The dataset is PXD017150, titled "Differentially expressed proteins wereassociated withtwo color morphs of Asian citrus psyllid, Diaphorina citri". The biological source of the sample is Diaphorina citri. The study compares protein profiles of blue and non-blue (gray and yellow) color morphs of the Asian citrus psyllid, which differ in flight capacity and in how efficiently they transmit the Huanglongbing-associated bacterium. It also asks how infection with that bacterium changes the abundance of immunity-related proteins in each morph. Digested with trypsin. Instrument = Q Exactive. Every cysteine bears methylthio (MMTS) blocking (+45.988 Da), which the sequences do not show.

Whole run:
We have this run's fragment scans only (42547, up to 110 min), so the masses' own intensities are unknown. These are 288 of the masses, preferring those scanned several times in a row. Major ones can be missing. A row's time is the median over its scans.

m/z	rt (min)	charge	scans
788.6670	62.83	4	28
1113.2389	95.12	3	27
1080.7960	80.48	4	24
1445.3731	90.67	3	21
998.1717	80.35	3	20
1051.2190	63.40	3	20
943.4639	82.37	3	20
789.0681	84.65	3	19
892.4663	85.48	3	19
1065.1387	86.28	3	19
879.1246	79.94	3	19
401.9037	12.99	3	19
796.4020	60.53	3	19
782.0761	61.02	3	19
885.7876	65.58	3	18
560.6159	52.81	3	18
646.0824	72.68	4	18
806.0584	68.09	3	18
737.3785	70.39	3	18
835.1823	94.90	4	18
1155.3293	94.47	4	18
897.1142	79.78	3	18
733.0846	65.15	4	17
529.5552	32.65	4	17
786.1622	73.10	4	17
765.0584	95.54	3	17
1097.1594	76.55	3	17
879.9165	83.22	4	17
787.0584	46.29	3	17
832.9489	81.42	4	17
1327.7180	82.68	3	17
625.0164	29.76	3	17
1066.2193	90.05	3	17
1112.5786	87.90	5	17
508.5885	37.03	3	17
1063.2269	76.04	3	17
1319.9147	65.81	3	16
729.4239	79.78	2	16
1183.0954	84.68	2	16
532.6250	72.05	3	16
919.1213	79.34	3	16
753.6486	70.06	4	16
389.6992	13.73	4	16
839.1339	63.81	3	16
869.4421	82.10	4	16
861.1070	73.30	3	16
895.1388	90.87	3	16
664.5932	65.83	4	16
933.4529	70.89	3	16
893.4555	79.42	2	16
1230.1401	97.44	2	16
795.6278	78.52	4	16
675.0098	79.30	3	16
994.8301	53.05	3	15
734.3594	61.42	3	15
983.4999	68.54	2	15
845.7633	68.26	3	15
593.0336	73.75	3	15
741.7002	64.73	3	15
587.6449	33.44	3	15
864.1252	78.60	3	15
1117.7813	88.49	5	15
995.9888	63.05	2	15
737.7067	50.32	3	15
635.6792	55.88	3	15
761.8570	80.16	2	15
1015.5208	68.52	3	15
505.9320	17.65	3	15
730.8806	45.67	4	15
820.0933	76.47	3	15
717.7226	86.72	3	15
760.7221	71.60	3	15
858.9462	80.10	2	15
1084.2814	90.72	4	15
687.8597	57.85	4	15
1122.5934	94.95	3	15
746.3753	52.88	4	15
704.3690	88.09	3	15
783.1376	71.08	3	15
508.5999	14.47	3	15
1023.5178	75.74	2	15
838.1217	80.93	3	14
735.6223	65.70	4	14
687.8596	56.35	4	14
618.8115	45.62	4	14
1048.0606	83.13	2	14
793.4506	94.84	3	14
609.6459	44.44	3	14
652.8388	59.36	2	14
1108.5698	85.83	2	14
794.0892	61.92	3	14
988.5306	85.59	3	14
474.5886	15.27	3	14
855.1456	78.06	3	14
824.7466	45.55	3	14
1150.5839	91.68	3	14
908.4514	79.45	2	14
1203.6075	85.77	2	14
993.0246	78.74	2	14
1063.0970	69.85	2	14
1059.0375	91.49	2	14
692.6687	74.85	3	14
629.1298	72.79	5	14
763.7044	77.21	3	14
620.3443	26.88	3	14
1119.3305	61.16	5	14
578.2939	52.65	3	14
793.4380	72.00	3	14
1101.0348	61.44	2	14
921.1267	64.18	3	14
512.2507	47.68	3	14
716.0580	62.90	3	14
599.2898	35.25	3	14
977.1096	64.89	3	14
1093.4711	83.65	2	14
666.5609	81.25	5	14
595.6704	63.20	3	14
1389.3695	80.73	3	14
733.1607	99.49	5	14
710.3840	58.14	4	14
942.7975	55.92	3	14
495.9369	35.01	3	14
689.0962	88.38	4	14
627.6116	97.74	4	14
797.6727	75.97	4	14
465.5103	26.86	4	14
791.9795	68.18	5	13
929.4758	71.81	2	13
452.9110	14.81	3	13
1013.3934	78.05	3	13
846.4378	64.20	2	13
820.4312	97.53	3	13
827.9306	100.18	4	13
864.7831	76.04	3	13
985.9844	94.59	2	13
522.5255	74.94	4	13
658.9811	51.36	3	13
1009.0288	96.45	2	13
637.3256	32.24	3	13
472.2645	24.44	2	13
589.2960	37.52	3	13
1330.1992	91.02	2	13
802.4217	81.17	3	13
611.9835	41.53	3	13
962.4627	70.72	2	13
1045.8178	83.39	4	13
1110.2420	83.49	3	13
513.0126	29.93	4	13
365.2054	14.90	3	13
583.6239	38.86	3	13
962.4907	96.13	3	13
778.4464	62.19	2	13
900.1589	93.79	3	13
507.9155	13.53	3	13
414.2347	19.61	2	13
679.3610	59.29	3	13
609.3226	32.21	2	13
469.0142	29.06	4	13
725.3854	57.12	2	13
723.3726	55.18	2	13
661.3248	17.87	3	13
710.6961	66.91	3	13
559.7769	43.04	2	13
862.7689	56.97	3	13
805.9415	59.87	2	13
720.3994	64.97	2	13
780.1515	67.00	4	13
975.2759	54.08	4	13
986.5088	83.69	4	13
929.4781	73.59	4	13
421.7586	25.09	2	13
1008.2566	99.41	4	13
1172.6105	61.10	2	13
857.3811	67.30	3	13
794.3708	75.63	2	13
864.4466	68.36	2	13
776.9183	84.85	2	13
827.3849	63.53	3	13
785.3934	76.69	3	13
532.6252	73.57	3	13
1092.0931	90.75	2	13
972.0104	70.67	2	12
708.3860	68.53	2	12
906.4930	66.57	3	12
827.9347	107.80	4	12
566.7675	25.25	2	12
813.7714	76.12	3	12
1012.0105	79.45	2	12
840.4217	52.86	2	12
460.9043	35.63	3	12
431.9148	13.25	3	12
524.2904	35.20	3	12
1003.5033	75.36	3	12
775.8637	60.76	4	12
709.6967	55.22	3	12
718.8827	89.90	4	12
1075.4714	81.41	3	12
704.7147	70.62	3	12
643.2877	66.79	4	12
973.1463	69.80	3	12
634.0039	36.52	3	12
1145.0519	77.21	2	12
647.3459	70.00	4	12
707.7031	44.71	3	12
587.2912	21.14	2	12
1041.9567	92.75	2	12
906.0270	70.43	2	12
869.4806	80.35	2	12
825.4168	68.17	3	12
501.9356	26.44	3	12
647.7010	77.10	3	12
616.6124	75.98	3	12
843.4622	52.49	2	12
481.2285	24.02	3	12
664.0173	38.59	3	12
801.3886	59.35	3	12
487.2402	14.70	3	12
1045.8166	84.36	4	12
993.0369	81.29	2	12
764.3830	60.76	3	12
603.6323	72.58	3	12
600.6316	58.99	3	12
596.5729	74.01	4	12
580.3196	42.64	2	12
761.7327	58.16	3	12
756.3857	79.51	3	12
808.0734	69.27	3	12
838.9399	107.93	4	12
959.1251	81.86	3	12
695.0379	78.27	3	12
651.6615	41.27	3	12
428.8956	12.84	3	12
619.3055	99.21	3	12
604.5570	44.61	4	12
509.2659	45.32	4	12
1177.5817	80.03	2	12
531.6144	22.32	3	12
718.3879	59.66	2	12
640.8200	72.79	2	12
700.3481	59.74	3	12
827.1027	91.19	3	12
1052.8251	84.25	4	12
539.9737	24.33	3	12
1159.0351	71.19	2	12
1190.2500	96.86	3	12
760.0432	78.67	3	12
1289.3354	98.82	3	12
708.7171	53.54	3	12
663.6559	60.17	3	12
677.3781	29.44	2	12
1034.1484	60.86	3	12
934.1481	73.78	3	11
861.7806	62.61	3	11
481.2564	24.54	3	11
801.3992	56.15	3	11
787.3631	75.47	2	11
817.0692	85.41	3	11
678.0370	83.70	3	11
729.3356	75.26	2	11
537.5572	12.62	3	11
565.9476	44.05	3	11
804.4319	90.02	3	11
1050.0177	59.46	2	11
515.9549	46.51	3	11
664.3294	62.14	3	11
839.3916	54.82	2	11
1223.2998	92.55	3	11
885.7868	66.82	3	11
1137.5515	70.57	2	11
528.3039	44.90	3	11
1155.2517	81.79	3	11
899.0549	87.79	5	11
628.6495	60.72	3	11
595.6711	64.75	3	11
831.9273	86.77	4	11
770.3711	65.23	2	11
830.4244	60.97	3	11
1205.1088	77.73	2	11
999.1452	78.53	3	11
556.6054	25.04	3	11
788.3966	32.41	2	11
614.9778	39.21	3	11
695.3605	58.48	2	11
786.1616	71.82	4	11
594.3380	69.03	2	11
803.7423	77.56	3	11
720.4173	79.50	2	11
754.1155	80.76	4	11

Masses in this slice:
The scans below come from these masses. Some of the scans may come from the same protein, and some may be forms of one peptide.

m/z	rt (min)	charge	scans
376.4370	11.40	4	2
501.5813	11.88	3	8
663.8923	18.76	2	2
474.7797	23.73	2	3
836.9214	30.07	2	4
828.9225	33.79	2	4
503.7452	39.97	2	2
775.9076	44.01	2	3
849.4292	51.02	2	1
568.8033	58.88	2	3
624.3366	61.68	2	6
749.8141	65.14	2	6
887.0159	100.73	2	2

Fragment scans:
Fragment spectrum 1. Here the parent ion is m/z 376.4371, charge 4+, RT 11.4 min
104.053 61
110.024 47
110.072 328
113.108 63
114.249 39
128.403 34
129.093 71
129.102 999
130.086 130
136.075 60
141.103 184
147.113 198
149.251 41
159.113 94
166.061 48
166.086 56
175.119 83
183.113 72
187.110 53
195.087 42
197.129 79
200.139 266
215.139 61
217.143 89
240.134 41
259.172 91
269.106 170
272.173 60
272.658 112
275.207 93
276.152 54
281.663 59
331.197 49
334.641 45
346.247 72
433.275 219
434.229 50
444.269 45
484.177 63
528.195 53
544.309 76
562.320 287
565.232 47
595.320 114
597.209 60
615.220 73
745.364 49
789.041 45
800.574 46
What each peak is: y1 +K 147.113, y2 +K 275.207, y3 +A 346.247, y4 +S 433.275, y4++ 217.143, y5 +E 562.320, y5++ 281.663, y6++ +V 331.197, y1-H2O 129.102, y1-NH3 130.086, y5-H2O 544.309, y5-H2O++ 272.658, a2 200.139, M immonium 104.053, H immonium 110.072
Putative peptide: NIMHGSDSVESAKK (prob. 0.90)

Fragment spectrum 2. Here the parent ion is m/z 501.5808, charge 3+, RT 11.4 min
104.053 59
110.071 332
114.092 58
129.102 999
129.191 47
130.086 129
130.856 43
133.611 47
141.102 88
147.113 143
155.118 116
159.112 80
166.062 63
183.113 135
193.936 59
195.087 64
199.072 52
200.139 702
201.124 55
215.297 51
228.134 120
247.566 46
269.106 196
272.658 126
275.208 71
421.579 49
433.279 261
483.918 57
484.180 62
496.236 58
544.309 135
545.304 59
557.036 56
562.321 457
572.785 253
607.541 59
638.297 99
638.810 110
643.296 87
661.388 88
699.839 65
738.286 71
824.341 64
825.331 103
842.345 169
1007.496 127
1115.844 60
The same neutral mass as scan 1, in a different charge state and at about the same time. The peaks in common include that scan's y1, y2, y4 and y5.
What each peak is: y1 +K 147.113, y2 +K 275.208, y4 +SA 433.279, y5 +E 562.321, y6 +V 661.388, y10 1007.496, y11++ +H 572.785, y12++ +M 638.297, b2 +NI 228.134, b4 +MH 496.236, b8 842.345, y1-H2O 129.102, y1-NH3 130.086, y5-H2O 544.309, y5-H2O++ 272.658, b7-NH3 738.286, b8-H2O 824.341, b8-NH3 825.331, a2 200.139, internal-HG 195.087, internal-MH 269.106, M immonium 104.053, H immonium 110.071
Putative peptide: NIMHGSDSVESAKK (prob. 0.99)

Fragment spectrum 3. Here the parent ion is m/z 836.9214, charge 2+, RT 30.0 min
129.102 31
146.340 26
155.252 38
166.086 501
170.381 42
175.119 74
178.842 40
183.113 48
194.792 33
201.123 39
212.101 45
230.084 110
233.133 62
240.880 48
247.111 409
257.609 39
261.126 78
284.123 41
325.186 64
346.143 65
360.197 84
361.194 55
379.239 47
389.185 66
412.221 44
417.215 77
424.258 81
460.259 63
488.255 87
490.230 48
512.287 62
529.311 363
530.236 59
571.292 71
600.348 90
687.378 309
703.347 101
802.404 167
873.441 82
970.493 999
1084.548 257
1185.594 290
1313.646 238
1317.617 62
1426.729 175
What each peak is: y1 +R 175.119, y5 529.311, y6 +A 600.348, y7 +S 687.378, y8 +D 802.404, y9 +A 873.441, y10 +P 970.493, y11 +N 1084.548, y12 +T 1185.594, y14 +GA 1313.646, y15 +L 1426.729, b2 +VM[+15.9949] 247.111, b3 +L 360.197, b4 +G 417.215, b5 +A 488.255, b7 +TN 703.347, y5-NH3 512.287, b2-CH4SO 183.113, b5-CH4SO 424.258, b6-H2O 571.292, a5 460.259, internal-TV 201.123, internal-M[+15.9949]L-CO 233.133, internal-M[+15.9949]L 261.126, internal-PAD 284.123, internal-M[+15.9949]LGA 389.185
Putative peptide: VM[+15.9949]LGATNPADSAPGTVR (prob. 0.99)

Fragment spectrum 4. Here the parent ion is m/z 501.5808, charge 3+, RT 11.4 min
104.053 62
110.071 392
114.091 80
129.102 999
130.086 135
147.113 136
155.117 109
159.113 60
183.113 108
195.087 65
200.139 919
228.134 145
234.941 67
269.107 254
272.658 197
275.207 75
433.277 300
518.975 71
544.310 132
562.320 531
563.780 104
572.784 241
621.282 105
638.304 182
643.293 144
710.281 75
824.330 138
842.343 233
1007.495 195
Same precursor as scan 2 and at about the same time. The peaks in common include scan 2's b8, y1, y2, y4, y5, y10, y11++ and y12++.
What each peak is: y1 +K 147.113, y2 +K 275.207, y4 +SA 433.277, y5 +E 562.320, y10 1007.495, y11++ +H 572.784, y12++ +M 638.304, b2 +NI 228.134, b8 842.343, y1-H2O 129.102, y1-NH3 130.086, y5-H2O 544.310, y5-H2O++ 272.658, y11-H2O++ 563.780, b8-H2O 824.330, a2 200.139, internal-HG 195.087, internal-MH 269.107, M immonium 104.053, H immonium 110.071
Putative peptide: NIMHGSDSVESAKK (prob. 0.99)

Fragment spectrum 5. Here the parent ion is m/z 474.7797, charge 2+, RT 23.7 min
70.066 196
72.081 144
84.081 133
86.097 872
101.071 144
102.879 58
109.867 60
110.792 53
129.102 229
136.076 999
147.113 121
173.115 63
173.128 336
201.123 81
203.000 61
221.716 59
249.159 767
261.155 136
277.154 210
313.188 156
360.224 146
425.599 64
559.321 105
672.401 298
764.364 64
What each peak is: y1 +K 147.113, y2 +N 261.155, y3 +V 360.224, y5 +AQ 559.321, y6 +I 672.401, b2 +YI 277.154, y1-H2O 129.102, a2 249.159, internal-IAQ 313.188, V immonium 72.081, K-NH3 immonium 84.081, L/I immonium 86.097, Q immonium 101.071, Y immonium 136.076
Putative peptide: YIIAQVNK (prob. 0.99)

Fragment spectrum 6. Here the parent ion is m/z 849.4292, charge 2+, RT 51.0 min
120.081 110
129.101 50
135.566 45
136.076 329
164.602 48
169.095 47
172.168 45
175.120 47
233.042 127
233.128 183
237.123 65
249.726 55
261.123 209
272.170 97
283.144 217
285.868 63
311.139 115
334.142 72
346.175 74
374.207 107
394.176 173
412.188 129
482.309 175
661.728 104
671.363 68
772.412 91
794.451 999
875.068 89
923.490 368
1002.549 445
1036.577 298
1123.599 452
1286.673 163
What each peak is: y1 +R 175.120, y2 +P 272.170, y4 +PL 482.309, y7 +PSQ 794.451, y8 +E 923.490, y9 +L 1036.577, y10 +S 1123.599, y11 +Y 1286.673, b2 +YF 311.139, b3 +T 412.188, b3-H2O 394.176, a2 283.144, F immonium 120.081, Y immonium 136.076
Putative peptide: YFTYSLEPSQPLPR (prob. 0.99)

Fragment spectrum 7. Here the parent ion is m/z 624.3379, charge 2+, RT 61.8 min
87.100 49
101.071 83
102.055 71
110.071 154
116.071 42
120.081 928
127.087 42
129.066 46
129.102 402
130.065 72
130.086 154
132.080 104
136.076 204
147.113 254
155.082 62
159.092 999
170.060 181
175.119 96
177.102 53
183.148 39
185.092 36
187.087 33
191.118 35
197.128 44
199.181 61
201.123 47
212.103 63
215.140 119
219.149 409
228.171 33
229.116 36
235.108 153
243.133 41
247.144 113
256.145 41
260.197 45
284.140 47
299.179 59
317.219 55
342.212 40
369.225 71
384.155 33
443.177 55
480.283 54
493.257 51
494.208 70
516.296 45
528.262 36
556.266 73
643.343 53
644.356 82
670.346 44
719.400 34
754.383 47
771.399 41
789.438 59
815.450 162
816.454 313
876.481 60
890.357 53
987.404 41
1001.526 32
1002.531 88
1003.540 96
What each peak is: y1 +K 147.113, y2 +L 260.197, y7 815.450, y8 +W 1001.526, b2 +FV 247.144, y1-H2O 129.102, y1-NH3 130.086, a2 219.149, internal-PS 185.092, internal-EL-CO 215.140, internal-EL 243.133, internal-WP-CO 256.145, internal-WP 284.140, internal-PSEE 443.177, E immonium 102.055, F immonium 120.081, W immonium 159.092
Putative peptide: FVWPSEELLK (prob. 0.90)

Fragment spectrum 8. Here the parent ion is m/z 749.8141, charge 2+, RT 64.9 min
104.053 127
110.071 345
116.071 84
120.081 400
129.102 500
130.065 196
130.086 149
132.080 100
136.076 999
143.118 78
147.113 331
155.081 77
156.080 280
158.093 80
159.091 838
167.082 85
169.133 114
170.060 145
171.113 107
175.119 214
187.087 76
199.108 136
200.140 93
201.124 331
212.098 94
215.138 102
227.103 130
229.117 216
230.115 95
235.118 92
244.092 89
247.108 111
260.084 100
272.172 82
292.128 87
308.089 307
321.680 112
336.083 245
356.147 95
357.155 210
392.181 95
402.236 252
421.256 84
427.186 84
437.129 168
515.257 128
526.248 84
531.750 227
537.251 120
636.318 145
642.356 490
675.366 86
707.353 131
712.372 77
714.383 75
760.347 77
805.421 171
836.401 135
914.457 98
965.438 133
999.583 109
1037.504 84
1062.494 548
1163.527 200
What each peak is: y1 +K 147.113, y4 +QCI 537.251, y5 +V 636.318, y6 +A 707.353, y7 +E 836.401, y8 +E 965.438, y9 +P 1062.494, y9++ 531.750, b2 +WC 336.083, b3 +T 437.129, y1-H2O 129.102, y1-NH3 130.086, a2 308.089, internal-PEE 356.147, internal-PEEAV 526.248, W immonium 159.091
Putative peptide: WCTPEEAVQCIK (prob. 0.99)

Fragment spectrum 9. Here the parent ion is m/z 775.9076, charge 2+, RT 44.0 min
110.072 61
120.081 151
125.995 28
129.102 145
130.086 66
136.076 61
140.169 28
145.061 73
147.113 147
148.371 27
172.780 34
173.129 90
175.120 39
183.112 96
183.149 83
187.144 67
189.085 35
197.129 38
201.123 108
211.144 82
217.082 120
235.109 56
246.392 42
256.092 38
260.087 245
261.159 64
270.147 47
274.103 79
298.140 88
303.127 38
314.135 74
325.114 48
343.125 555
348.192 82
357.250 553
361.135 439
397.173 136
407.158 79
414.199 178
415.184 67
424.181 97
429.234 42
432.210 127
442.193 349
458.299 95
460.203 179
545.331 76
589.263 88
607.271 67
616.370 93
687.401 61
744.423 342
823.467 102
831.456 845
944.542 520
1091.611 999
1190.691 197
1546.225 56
What each peak is: y1 +K 147.113, y3 +PI 357.250, y4 +T 458.299, y5 +S 545.331, y6 +A 616.370, y7 +A 687.401, y8 +G 744.423, y9 +S 831.456, y10 +L 944.542, y11 +F 1091.611, y12 +V 1190.691, b2 +SG 145.061, b3 +D 260.087, b4 +T 361.135, b5 +V 460.203, b6 +F 607.271, y1-H2O 129.102, y1-NH3 130.086, b4-H2O 343.125, b5-H2O 442.193, b6-H2O 589.263, a5 432.210, internal-TV-CO 173.129, internal-TV-H2O 183.112, internal-PI-CO 183.149, internal-ST 189.085, internal-TV 201.123, internal-PI 211.144, internal-DT 217.082, internal-GDT-H2O 256.092, internal-FL 261.159, internal-GDT 274.103, internal-TVF 348.192, F immonium 120.081
Putative peptide: SGDTVFLSGAASTPIK (prob. 0.99)

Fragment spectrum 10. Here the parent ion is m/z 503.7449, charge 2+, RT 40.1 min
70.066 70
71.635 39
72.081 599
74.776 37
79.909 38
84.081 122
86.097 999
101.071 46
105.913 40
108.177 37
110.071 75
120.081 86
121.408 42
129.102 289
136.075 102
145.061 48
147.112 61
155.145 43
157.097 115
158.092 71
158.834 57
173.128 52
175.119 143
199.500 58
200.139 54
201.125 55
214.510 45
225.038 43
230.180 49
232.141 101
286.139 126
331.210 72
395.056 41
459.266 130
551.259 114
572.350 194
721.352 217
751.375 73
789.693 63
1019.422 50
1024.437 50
What each peak is: y1 +R 175.119, y2 +G 232.141, y3 +V 331.210, y4 +Q 459.266, y5 +I 572.350, y6 +C 721.352, b3 +GDL 286.139, y1-NH3 158.092, a2 145.061, internal-VG-CO 129.102, internal-VG 157.097, V immonium 72.081, L/I immonium 86.097, Q immonium 101.071
Putative peptide: GDLCIQVGR (prob. 0.99)

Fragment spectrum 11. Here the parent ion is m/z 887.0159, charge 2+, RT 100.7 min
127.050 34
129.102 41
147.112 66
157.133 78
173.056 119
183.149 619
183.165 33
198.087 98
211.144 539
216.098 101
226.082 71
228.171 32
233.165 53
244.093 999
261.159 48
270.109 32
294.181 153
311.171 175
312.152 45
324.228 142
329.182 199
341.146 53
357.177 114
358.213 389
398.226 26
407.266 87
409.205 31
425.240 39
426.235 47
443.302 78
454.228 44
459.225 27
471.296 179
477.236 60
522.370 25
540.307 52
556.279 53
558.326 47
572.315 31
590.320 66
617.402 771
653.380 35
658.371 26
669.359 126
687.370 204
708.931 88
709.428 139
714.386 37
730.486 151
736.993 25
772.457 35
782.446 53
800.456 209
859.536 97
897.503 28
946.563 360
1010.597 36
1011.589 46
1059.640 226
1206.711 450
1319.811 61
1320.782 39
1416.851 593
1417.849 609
What each peak is: y1 +K 147.112, y2 +F 294.181, y3 +L 407.266, y5 +PL 617.402, y6 +I 730.486, y7 +E 859.536, y8 +S 946.563, y9 +L 1059.640, y10 +F 1206.711, y11 +I 1319.811, y12 +P 1416.851, y12++ 708.931, b2 +GD 173.056, b3 +A 244.093, b4 +I 357.177, b5 +P 454.228, b7 +IF 714.386, y1-H2O 129.102, b3-H2O 226.082, a3 216.098, a4 329.182, a5 426.235, internal-IP-CO 183.149, internal-IP 211.144, internal-IF-CO 233.165, internal-IF 261.159, internal-IPI 324.228, internal-PIF 358.213, internal-IPIF 471.296, internal-FLSE 477.236, internal-PIFLS 558.326, internal-PIFLSE 687.370, y12++ M+1 709.428, y12 M+1 1417.849
Putative peptide: GDAIPIFLSEIPLLFK (prob. 0.99)

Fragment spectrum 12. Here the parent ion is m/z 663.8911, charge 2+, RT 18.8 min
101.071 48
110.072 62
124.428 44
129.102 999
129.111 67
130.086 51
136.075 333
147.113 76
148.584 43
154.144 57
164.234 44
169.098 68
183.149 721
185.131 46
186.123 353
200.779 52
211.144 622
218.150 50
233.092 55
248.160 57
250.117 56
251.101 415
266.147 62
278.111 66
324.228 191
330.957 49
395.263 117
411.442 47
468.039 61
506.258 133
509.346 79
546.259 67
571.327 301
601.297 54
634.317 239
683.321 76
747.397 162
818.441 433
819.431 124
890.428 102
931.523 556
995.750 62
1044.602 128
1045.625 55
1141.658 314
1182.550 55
What each peak is: y1 +K 147.113, y2 +A 218.150, y5 +SSN 506.258, y6 +Q 634.317, y7 +L 747.397, y8 +A 818.441, y9 +I 931.523, y10 +I 1044.602, y11 +P 1141.658, y11++ 571.327, b2 +GK 186.123, b5 +PII 509.346, y1-H2O 129.102, y1-NH3 130.086, b2-NH3 169.098, b3-NH3 266.147, internal-PII 324.228, internal-PIIA 395.263, Q immonium 101.071
Putative peptide: GKPIIALQSSNAK (prob. 0.99)

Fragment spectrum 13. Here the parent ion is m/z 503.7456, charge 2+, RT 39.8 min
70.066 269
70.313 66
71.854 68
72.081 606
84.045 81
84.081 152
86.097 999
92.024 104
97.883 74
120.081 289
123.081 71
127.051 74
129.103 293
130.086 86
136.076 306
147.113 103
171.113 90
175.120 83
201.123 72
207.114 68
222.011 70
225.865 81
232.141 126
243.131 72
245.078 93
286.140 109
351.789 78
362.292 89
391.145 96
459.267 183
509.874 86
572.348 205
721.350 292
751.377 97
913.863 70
The same precursor as scan 10 and at about the same time. Recurring here: scan 10's b3, y1, y2, y4, y5 and y6.
What each peak is: y1 +R 175.120, y2 +G 232.141, y4 +QV 459.267, y5 +I 572.348, y6 +C 721.350, b3 +GDL 286.140, internal-CIQ 391.145, V immonium 72.081, Q-NH3 immonium 84.045, L/I immonium 86.097
Putative peptide: GDLCIQVGR (prob. 0.99)

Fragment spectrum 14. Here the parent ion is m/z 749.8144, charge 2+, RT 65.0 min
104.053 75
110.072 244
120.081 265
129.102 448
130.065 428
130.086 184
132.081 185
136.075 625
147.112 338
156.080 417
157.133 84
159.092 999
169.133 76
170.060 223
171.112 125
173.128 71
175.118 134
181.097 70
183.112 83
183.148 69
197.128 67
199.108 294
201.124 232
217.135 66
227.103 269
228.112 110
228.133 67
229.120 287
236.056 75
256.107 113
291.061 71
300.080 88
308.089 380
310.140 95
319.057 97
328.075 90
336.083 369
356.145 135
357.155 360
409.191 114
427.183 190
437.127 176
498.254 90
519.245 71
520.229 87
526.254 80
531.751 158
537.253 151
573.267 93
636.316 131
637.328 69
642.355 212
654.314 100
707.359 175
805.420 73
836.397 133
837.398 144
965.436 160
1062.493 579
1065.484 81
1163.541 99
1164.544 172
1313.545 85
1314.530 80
The same precursor as scan 8 and at about the same time. Recurring here: scan 8's y1, y4, y5, y6, y7, y8, y9 and y9++.
What each peak is: y1 +K 147.112, y3 +CI 409.191, y4 +Q 537.253, y5 +V 636.316, y6 +A 707.359, y7 +E 836.397, y8 +E 965.436, y9 +P 1062.493, y9++ 531.751, y10 +T 1163.541, b2 +WC 336.083, b3 +T 437.127, y1-H2O 129.102, y1-NH3 130.086, y4-NH3 520.229, y10-H2O++ 573.267, a2 308.089, internal-PEE 356.145, internal-PEEA 427.183, W immonium 159.092
Putative peptide: WCTPEEAVQCIK (prob. 0.99)

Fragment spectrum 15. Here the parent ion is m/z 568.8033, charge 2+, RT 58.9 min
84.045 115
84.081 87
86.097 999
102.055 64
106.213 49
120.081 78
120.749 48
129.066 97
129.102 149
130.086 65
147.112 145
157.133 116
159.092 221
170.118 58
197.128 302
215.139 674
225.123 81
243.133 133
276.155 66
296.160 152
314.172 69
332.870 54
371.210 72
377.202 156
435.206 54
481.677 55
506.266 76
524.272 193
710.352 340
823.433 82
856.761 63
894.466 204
What each peak is: y1 +K 147.112, y2 +E 276.155, y3 +T 377.202, y4 +F 524.272, y5 +W 710.352, y6 +L 823.433, y7 +A 894.466, b2 +EI 243.133, b3 +A 314.172, y1-H2O 129.102, y1-NH3 130.086, y4-H2O 506.266, b2-H2O 225.123, b3-H2O 296.160, a1 102.055, a2 215.139, E-H2O immonium 84.045, K-NH3 immonium 84.081, L/I immonium 86.097, F immonium 120.081, W immonium 159.092
Putative peptide: EIALWFTEK (prob. 0.99)

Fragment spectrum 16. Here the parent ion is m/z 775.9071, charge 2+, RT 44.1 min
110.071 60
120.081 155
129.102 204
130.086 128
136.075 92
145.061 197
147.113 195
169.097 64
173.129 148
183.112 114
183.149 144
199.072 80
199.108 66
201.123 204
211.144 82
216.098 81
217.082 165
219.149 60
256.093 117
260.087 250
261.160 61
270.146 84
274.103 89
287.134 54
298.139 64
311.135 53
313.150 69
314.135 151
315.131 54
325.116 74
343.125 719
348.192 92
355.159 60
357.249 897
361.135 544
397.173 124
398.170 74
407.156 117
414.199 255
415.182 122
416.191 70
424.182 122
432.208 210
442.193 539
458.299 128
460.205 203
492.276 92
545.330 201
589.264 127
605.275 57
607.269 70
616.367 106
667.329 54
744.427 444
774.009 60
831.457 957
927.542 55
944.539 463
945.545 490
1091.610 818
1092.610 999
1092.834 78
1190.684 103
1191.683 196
Same precursor as scan 9 and at about the same time. Shared peaks include that scan's y4, y5, y6, y8, y9, y10, y11 and y12.
What each peak is: y1 +K 147.113, y3 +PI 357.249, y4 +T 458.299, y5 +S 545.330, y6 +A 616.367, y8 +GA 744.427, y9 +S 831.457, y10 +L 944.539, y11 +F 1091.610, y12 +V 1190.684, b2 +SG 145.061, b3 +D 260.087, b4 +T 361.135, b5 +V 460.205, b6 +F 607.269, y1-H2O 129.102, y1-NH3 130.086, b4-H2O 343.125, b5-H2O 442.193, b6-H2O 589.264, a5 432.208, internal-TV-CO 173.129, internal-TV-H2O 183.112, internal-PI-CO 183.149, internal-DT-H2O 199.072, internal-TP 199.108, internal-TV 201.123, internal-PI 211.144, internal-SGA 216.098, internal-DT 217.082, internal-GDT-H2O 256.093, internal-FL 261.160, internal-GDT 274.103, internal-SGAA 287.134, internal-TVF 348.192, F immonium 120.081, y10 M+1 945.545, y11 M+1 1092.610
Putative peptide: SGDTVFLSGAASTPIK (prob. 0.99)

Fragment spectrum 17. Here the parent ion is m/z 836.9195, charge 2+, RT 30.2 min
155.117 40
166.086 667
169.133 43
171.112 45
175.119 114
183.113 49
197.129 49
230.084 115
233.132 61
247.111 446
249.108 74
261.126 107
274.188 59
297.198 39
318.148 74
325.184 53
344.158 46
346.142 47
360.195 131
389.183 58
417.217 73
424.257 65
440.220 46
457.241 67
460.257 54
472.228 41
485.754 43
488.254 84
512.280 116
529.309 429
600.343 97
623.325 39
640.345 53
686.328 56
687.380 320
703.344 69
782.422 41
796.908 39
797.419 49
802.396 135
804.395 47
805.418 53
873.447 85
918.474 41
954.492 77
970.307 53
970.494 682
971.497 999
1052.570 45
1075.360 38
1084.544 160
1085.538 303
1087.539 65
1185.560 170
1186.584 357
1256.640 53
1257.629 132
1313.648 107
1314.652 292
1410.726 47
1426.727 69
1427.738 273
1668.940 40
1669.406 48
Same precursor as scan 3 and at about the same time. Shared peaks include that scan's y5, y6, y7, y9, y10, y11, y14 and y15.
What each peak is: y1 +R 175.119, y2 +V 274.188, y5 +PGT 529.309, y6 +A 600.343, y7 +S 687.380, y9 +AD 873.447, y10 +P 970.494, y10++ 485.754, y11 +N 1084.544, y14 +GAT 1313.648, y15 +L 1426.727, b2 +VM[+15.9949] 247.111, b3 +L 360.195, b4 +G 417.217, b5 +A 488.254, b7 +TN 703.344, y5-NH3 512.280, b2-CH4SO 183.113, b5-CH4SO 424.257, a5 460.257, internal-M[+15.9949]LG 318.148, internal-GATN 344.158, internal-M[+15.9949]LGA 389.183
Putative peptide: VM[+15.9949]LGATNPADSAPGTVR (prob. 0.99)

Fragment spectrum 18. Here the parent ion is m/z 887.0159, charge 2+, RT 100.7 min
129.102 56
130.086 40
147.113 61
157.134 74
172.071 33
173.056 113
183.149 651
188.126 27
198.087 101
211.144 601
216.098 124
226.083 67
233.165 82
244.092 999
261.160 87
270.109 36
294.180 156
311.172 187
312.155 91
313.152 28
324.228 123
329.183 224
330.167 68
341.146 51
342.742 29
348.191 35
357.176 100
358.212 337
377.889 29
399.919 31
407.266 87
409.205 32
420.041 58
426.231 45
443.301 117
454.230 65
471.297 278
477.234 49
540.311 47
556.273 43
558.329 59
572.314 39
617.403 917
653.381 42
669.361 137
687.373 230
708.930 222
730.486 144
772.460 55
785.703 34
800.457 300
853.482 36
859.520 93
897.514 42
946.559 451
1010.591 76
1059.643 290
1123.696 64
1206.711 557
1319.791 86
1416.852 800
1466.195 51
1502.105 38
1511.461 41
Same precursor as scan 11 and at about the same time. Recurring here: that scan's y6, y7, y8, y9, y10, y11, y12 and y12++.
What each peak is: y1 +K 147.113, y2 +F 294.180, y3 +L 407.266, y5 +PL 617.403, y6 +I 730.486, y7 +E 859.520, y8 +S 946.559, y9 +L 1059.643, y10 +F 1206.711, y11 +I 1319.791, y12 +P 1416.852, y12++ 708.930, b2 +GD 173.056, b3 +A 244.092, b4 +I 357.176, b5 +P 454.230, y1-H2O 129.102, y1-NH3 130.086, b3-H2O 226.083, a3 216.098, a4 329.183, a5 426.231, internal-IP-CO 183.149, internal-IP 211.144, internal-IF-CO 233.165, internal-IF 261.160, internal-LSE-H2O 312.155, internal-IPI 324.228, internal-LSE 330.167, internal-FLS 348.191, internal-PIF 358.212, internal-IPIF 471.297, internal-FLSE 477.234, internal-PIFLS 558.329, internal-PIFLSE 687.373
Putative peptide: GDAIPIFLSEIPLLFK (prob. 0.99)

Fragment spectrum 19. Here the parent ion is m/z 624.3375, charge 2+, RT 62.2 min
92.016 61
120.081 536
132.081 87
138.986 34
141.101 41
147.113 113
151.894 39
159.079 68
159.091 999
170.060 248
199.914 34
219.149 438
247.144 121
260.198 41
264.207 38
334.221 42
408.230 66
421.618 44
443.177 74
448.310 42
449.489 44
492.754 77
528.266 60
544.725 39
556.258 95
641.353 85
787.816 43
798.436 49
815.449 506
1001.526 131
Same precursor as scan 7 and at about the same time. Shared peaks include that scan's b2, y1, y2, y7 and y8.
What each peak is: y1 +K 147.113, y2 +L 260.198, y7 815.449, y7++ 408.230, y8 +W 1001.526, b2 +FV 247.144, y7-NH3 798.436, y8-NH3++ 492.754, a2 219.149, internal-PSEE 443.177, internal-PSEEL 556.258, F immonium 120.081, W immonium 159.091
Putative peptide: FVWPSEELLK (prob. 0.90)

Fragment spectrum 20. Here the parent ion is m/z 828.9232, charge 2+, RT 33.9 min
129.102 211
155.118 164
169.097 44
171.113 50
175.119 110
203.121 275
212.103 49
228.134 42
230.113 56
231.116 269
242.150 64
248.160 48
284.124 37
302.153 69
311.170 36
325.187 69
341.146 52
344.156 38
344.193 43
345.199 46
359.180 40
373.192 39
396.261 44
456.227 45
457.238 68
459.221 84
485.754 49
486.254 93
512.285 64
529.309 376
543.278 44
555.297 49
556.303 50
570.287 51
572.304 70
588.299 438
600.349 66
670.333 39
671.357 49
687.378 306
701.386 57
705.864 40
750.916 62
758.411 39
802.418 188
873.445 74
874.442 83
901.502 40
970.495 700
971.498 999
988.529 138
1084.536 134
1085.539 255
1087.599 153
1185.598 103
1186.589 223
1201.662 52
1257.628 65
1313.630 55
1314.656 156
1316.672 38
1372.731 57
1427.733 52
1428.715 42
Compared with scan 17, this peptide measures about 15.99 Da lighter. Shared peaks include that scan's y5, y6, y7, y9, y10, y10++, y11 and y14. Shifted by that mass: scan 17's b2 to 231.116, b3 to 344.193.
What each peak is: y1 +R 175.119, y5 529.309, y6 +A 600.349, y7 +S 687.378, y8 +D 802.418, y9 +A 873.445, y10 +P 970.495, y10++ 485.754, y11 +N 1084.536, y12 +T 1185.598, y14 +GA 1313.630, b2 +VM 231.116, b3 +L 344.193, y5-NH3 512.285, b6-H2O 555.297, b7-NH3 670.333, a2 203.121, internal-GAT-H2O 212.103, internal-GAT 230.113, internal-LGA 242.150, internal-PAD 284.124, internal-MLG 302.153, internal-GATN 344.156, internal-MLGA 373.192, y9 M+1 874.442
Putative peptide: VMLGATNPADSAPGTVR (prob. 0.99)

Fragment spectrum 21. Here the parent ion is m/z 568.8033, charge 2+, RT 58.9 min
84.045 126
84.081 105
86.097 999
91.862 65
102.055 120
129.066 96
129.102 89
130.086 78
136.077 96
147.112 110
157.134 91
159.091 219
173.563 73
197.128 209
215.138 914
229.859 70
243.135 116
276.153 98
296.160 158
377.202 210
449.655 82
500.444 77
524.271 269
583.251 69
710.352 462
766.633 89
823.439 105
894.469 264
The same precursor as scan 15 and at about the same time. Shared peaks include that scan's b2, y1, y2, y3, y4, y5, y6 and y7.
What each peak is: y1 +K 147.112, y2 +E 276.153, y3 +T 377.202, y4 +F 524.271, y5 +W 710.352, y6 +L 823.439, y7 +A 894.469, b2 +EI 243.135, y1-H2O 129.102, y1-NH3 130.086, b3-H2O 296.160, a1 102.055, a2 215.138, E-H2O immonium 84.045, K-NH3 immonium 84.081, L/I immonium 86.097, W immonium 159.091
Putative peptide: EIALWFTEK (prob. 0.99)

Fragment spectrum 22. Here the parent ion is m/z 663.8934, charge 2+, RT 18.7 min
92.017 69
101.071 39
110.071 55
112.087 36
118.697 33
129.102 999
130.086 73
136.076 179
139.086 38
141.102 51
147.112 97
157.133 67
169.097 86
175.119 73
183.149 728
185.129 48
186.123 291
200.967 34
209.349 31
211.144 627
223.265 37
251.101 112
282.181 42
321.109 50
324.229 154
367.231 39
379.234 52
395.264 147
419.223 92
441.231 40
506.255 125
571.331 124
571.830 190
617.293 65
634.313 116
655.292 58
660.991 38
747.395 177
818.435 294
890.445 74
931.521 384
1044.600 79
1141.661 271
The same precursor as scan 12 and at about the same time. Shared peaks include that scan's y5, y6, y7, y8, y9, y10, y11 and y11++.
What each peak is: y1 +K 147.112, y4 +SNA 419.223, y5 +S 506.255, y6 +Q 634.313, y7 +L 747.395, y8 +A 818.435, y9 +I 931.521, y10 +I 1044.600, y11 +P 1141.661, y11++ 571.331, b2 +GK 186.123, y1-H2O 129.102, y1-NH3 130.086, y6-NH3 617.293, b2-NH3 169.097, b4-NH3 379.234, b6-NH3++ 282.181, internal-PII 324.229, internal-PIIA 395.264, Q immonium 101.071
Putative peptide: GKPIIALQSSNAK (prob. 0.99)

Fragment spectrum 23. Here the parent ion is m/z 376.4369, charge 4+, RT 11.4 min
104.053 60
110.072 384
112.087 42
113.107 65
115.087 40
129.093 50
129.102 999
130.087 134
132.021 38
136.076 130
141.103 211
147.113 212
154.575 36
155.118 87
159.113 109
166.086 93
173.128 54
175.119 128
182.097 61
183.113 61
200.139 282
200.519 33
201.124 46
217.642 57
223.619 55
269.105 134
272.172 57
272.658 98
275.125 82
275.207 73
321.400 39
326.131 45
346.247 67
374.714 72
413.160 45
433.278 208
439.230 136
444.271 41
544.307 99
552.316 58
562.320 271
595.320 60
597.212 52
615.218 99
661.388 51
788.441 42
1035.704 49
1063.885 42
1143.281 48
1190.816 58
The same precursor as scan 1 and at about the same time. Recurring here: scan 1's y1, y2, y3, y4 and y5.
What each peak is: y1 +K 147.113, y2 +K 275.207, y3 +A 346.247, y4 +S 433.278, y5 +E 562.320, y6 +V 661.388, y7++ +S 374.714, y1-H2O 129.102, y1-NH3 130.087, y5-H2O 544.307, y5-H2O++ 272.658, b8-NH3++ 413.160, a2 200.139, M immonium 104.053, H immonium 110.072
Putative peptide: NIMHGSDSVESAKK (prob. 0.99)

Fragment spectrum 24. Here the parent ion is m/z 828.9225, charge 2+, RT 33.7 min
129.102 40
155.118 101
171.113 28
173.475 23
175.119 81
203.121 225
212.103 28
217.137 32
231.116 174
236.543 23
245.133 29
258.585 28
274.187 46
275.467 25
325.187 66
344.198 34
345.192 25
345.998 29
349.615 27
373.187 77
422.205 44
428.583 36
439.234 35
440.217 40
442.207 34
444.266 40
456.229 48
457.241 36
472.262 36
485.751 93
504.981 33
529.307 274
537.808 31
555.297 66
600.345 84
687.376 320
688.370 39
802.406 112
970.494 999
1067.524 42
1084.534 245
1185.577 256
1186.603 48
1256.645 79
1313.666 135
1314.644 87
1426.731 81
The same precursor as scan 20 and at about the same time. The peaks in common include scan 20's y5, y6, y7, y8, y10, y10++, y11 and y12.
What each peak is: y1 +R 175.119, y2 +V 274.187, y5 +PGT 529.307, y6 +A 600.345, y7 +S 687.376, y8 +D 802.406, y10 +PA 970.494, y10++ 485.751, y11 +N 1084.534, y12 +T 1185.577, y15 +LGA 1426.731, b2 +VM 231.116, b3 +L 344.198, b5 +GA 472.262, y11-NH3 1067.524, b6-H2O 555.297, a2 203.121, a5 444.266, internal-LG 171.113, internal-NP 212.103, internal-ML-CO 217.137, internal-ML 245.133, internal-MLGA 373.187
Putative peptide: VMLGATNPADSAPGTVR (prob. 0.99)

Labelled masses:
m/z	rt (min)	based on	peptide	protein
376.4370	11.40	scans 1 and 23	NIMHGSDSVESAKK	Nucleoside diphosphate kinase (A0A1S3DHQ1)
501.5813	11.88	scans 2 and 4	NIMHGSDSVESAKK	Nucleoside diphosphate kinase (A0A1S3DHQ1)
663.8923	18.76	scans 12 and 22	GKPIIALQSSNAK	Uncharacterized protein LOC103508190 (A0A3Q0IQT6)
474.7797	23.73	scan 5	YIIAQVNK	Uncharacterized protein LOC103508190 (A0A3Q0IQT6)
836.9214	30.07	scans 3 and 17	VM[+15.9949]LGATNPADSAPGTVR	Nucleoside diphosphate kinase (A0A1S3DHQ1)
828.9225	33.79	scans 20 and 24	VMLGATNPADSAPGTVR	Nucleoside diphosphate kinase (A0A1S3DHQ1)
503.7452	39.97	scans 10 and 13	GDLCIQVGR	Nucleoside diphosphate kinase (A0A1S3DHQ1)
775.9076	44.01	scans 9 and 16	SGDTVFLSGAASTPIK	Uncharacterized protein LOC103508190 (A0A3Q0IQT6)
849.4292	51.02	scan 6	YFTYSLEPSQPLPR	Uncharacterized protein LOC103508190 (A0A3Q0IQT6)
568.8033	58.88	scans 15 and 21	EIALWFTEK	Nucleoside diphosphate kinase (A0A1S3DHQ1)
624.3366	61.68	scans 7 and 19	FVWPSEELLK	Nucleoside diphosphate kinase (A0A1S3DHQ1)
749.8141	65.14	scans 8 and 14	WCTPEEAVQCIK	Uncharacterized protein LOC103508190 (A0A3Q0IQT6)
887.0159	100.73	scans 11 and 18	GDAIPIFLSEIPLLFK	Uncharacterized protein LOC103508190 (A0A3Q0IQT6)

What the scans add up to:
- Scans 1, 2, 3, 4, 7, 10, 13, 15, 17, 19, 20, 21, 23 and 24: 5 peptides of Nucleoside diphosphate kinase (LOC103518886, A0A1S3DHQ1). These scans cover residues 57-66 and 106-154 of its 169 residues.
- Scans 5, 6, 8, 9, 11, 12, 14, 16, 18 and 22: 6 peptides of Uncharacterized protein LOC103508190 (LOC103508190, A0A3Q0IQT6). These scans cover residues 33-46, 50-77, 136-151, 191-198 and 274-286 of its 476 residues.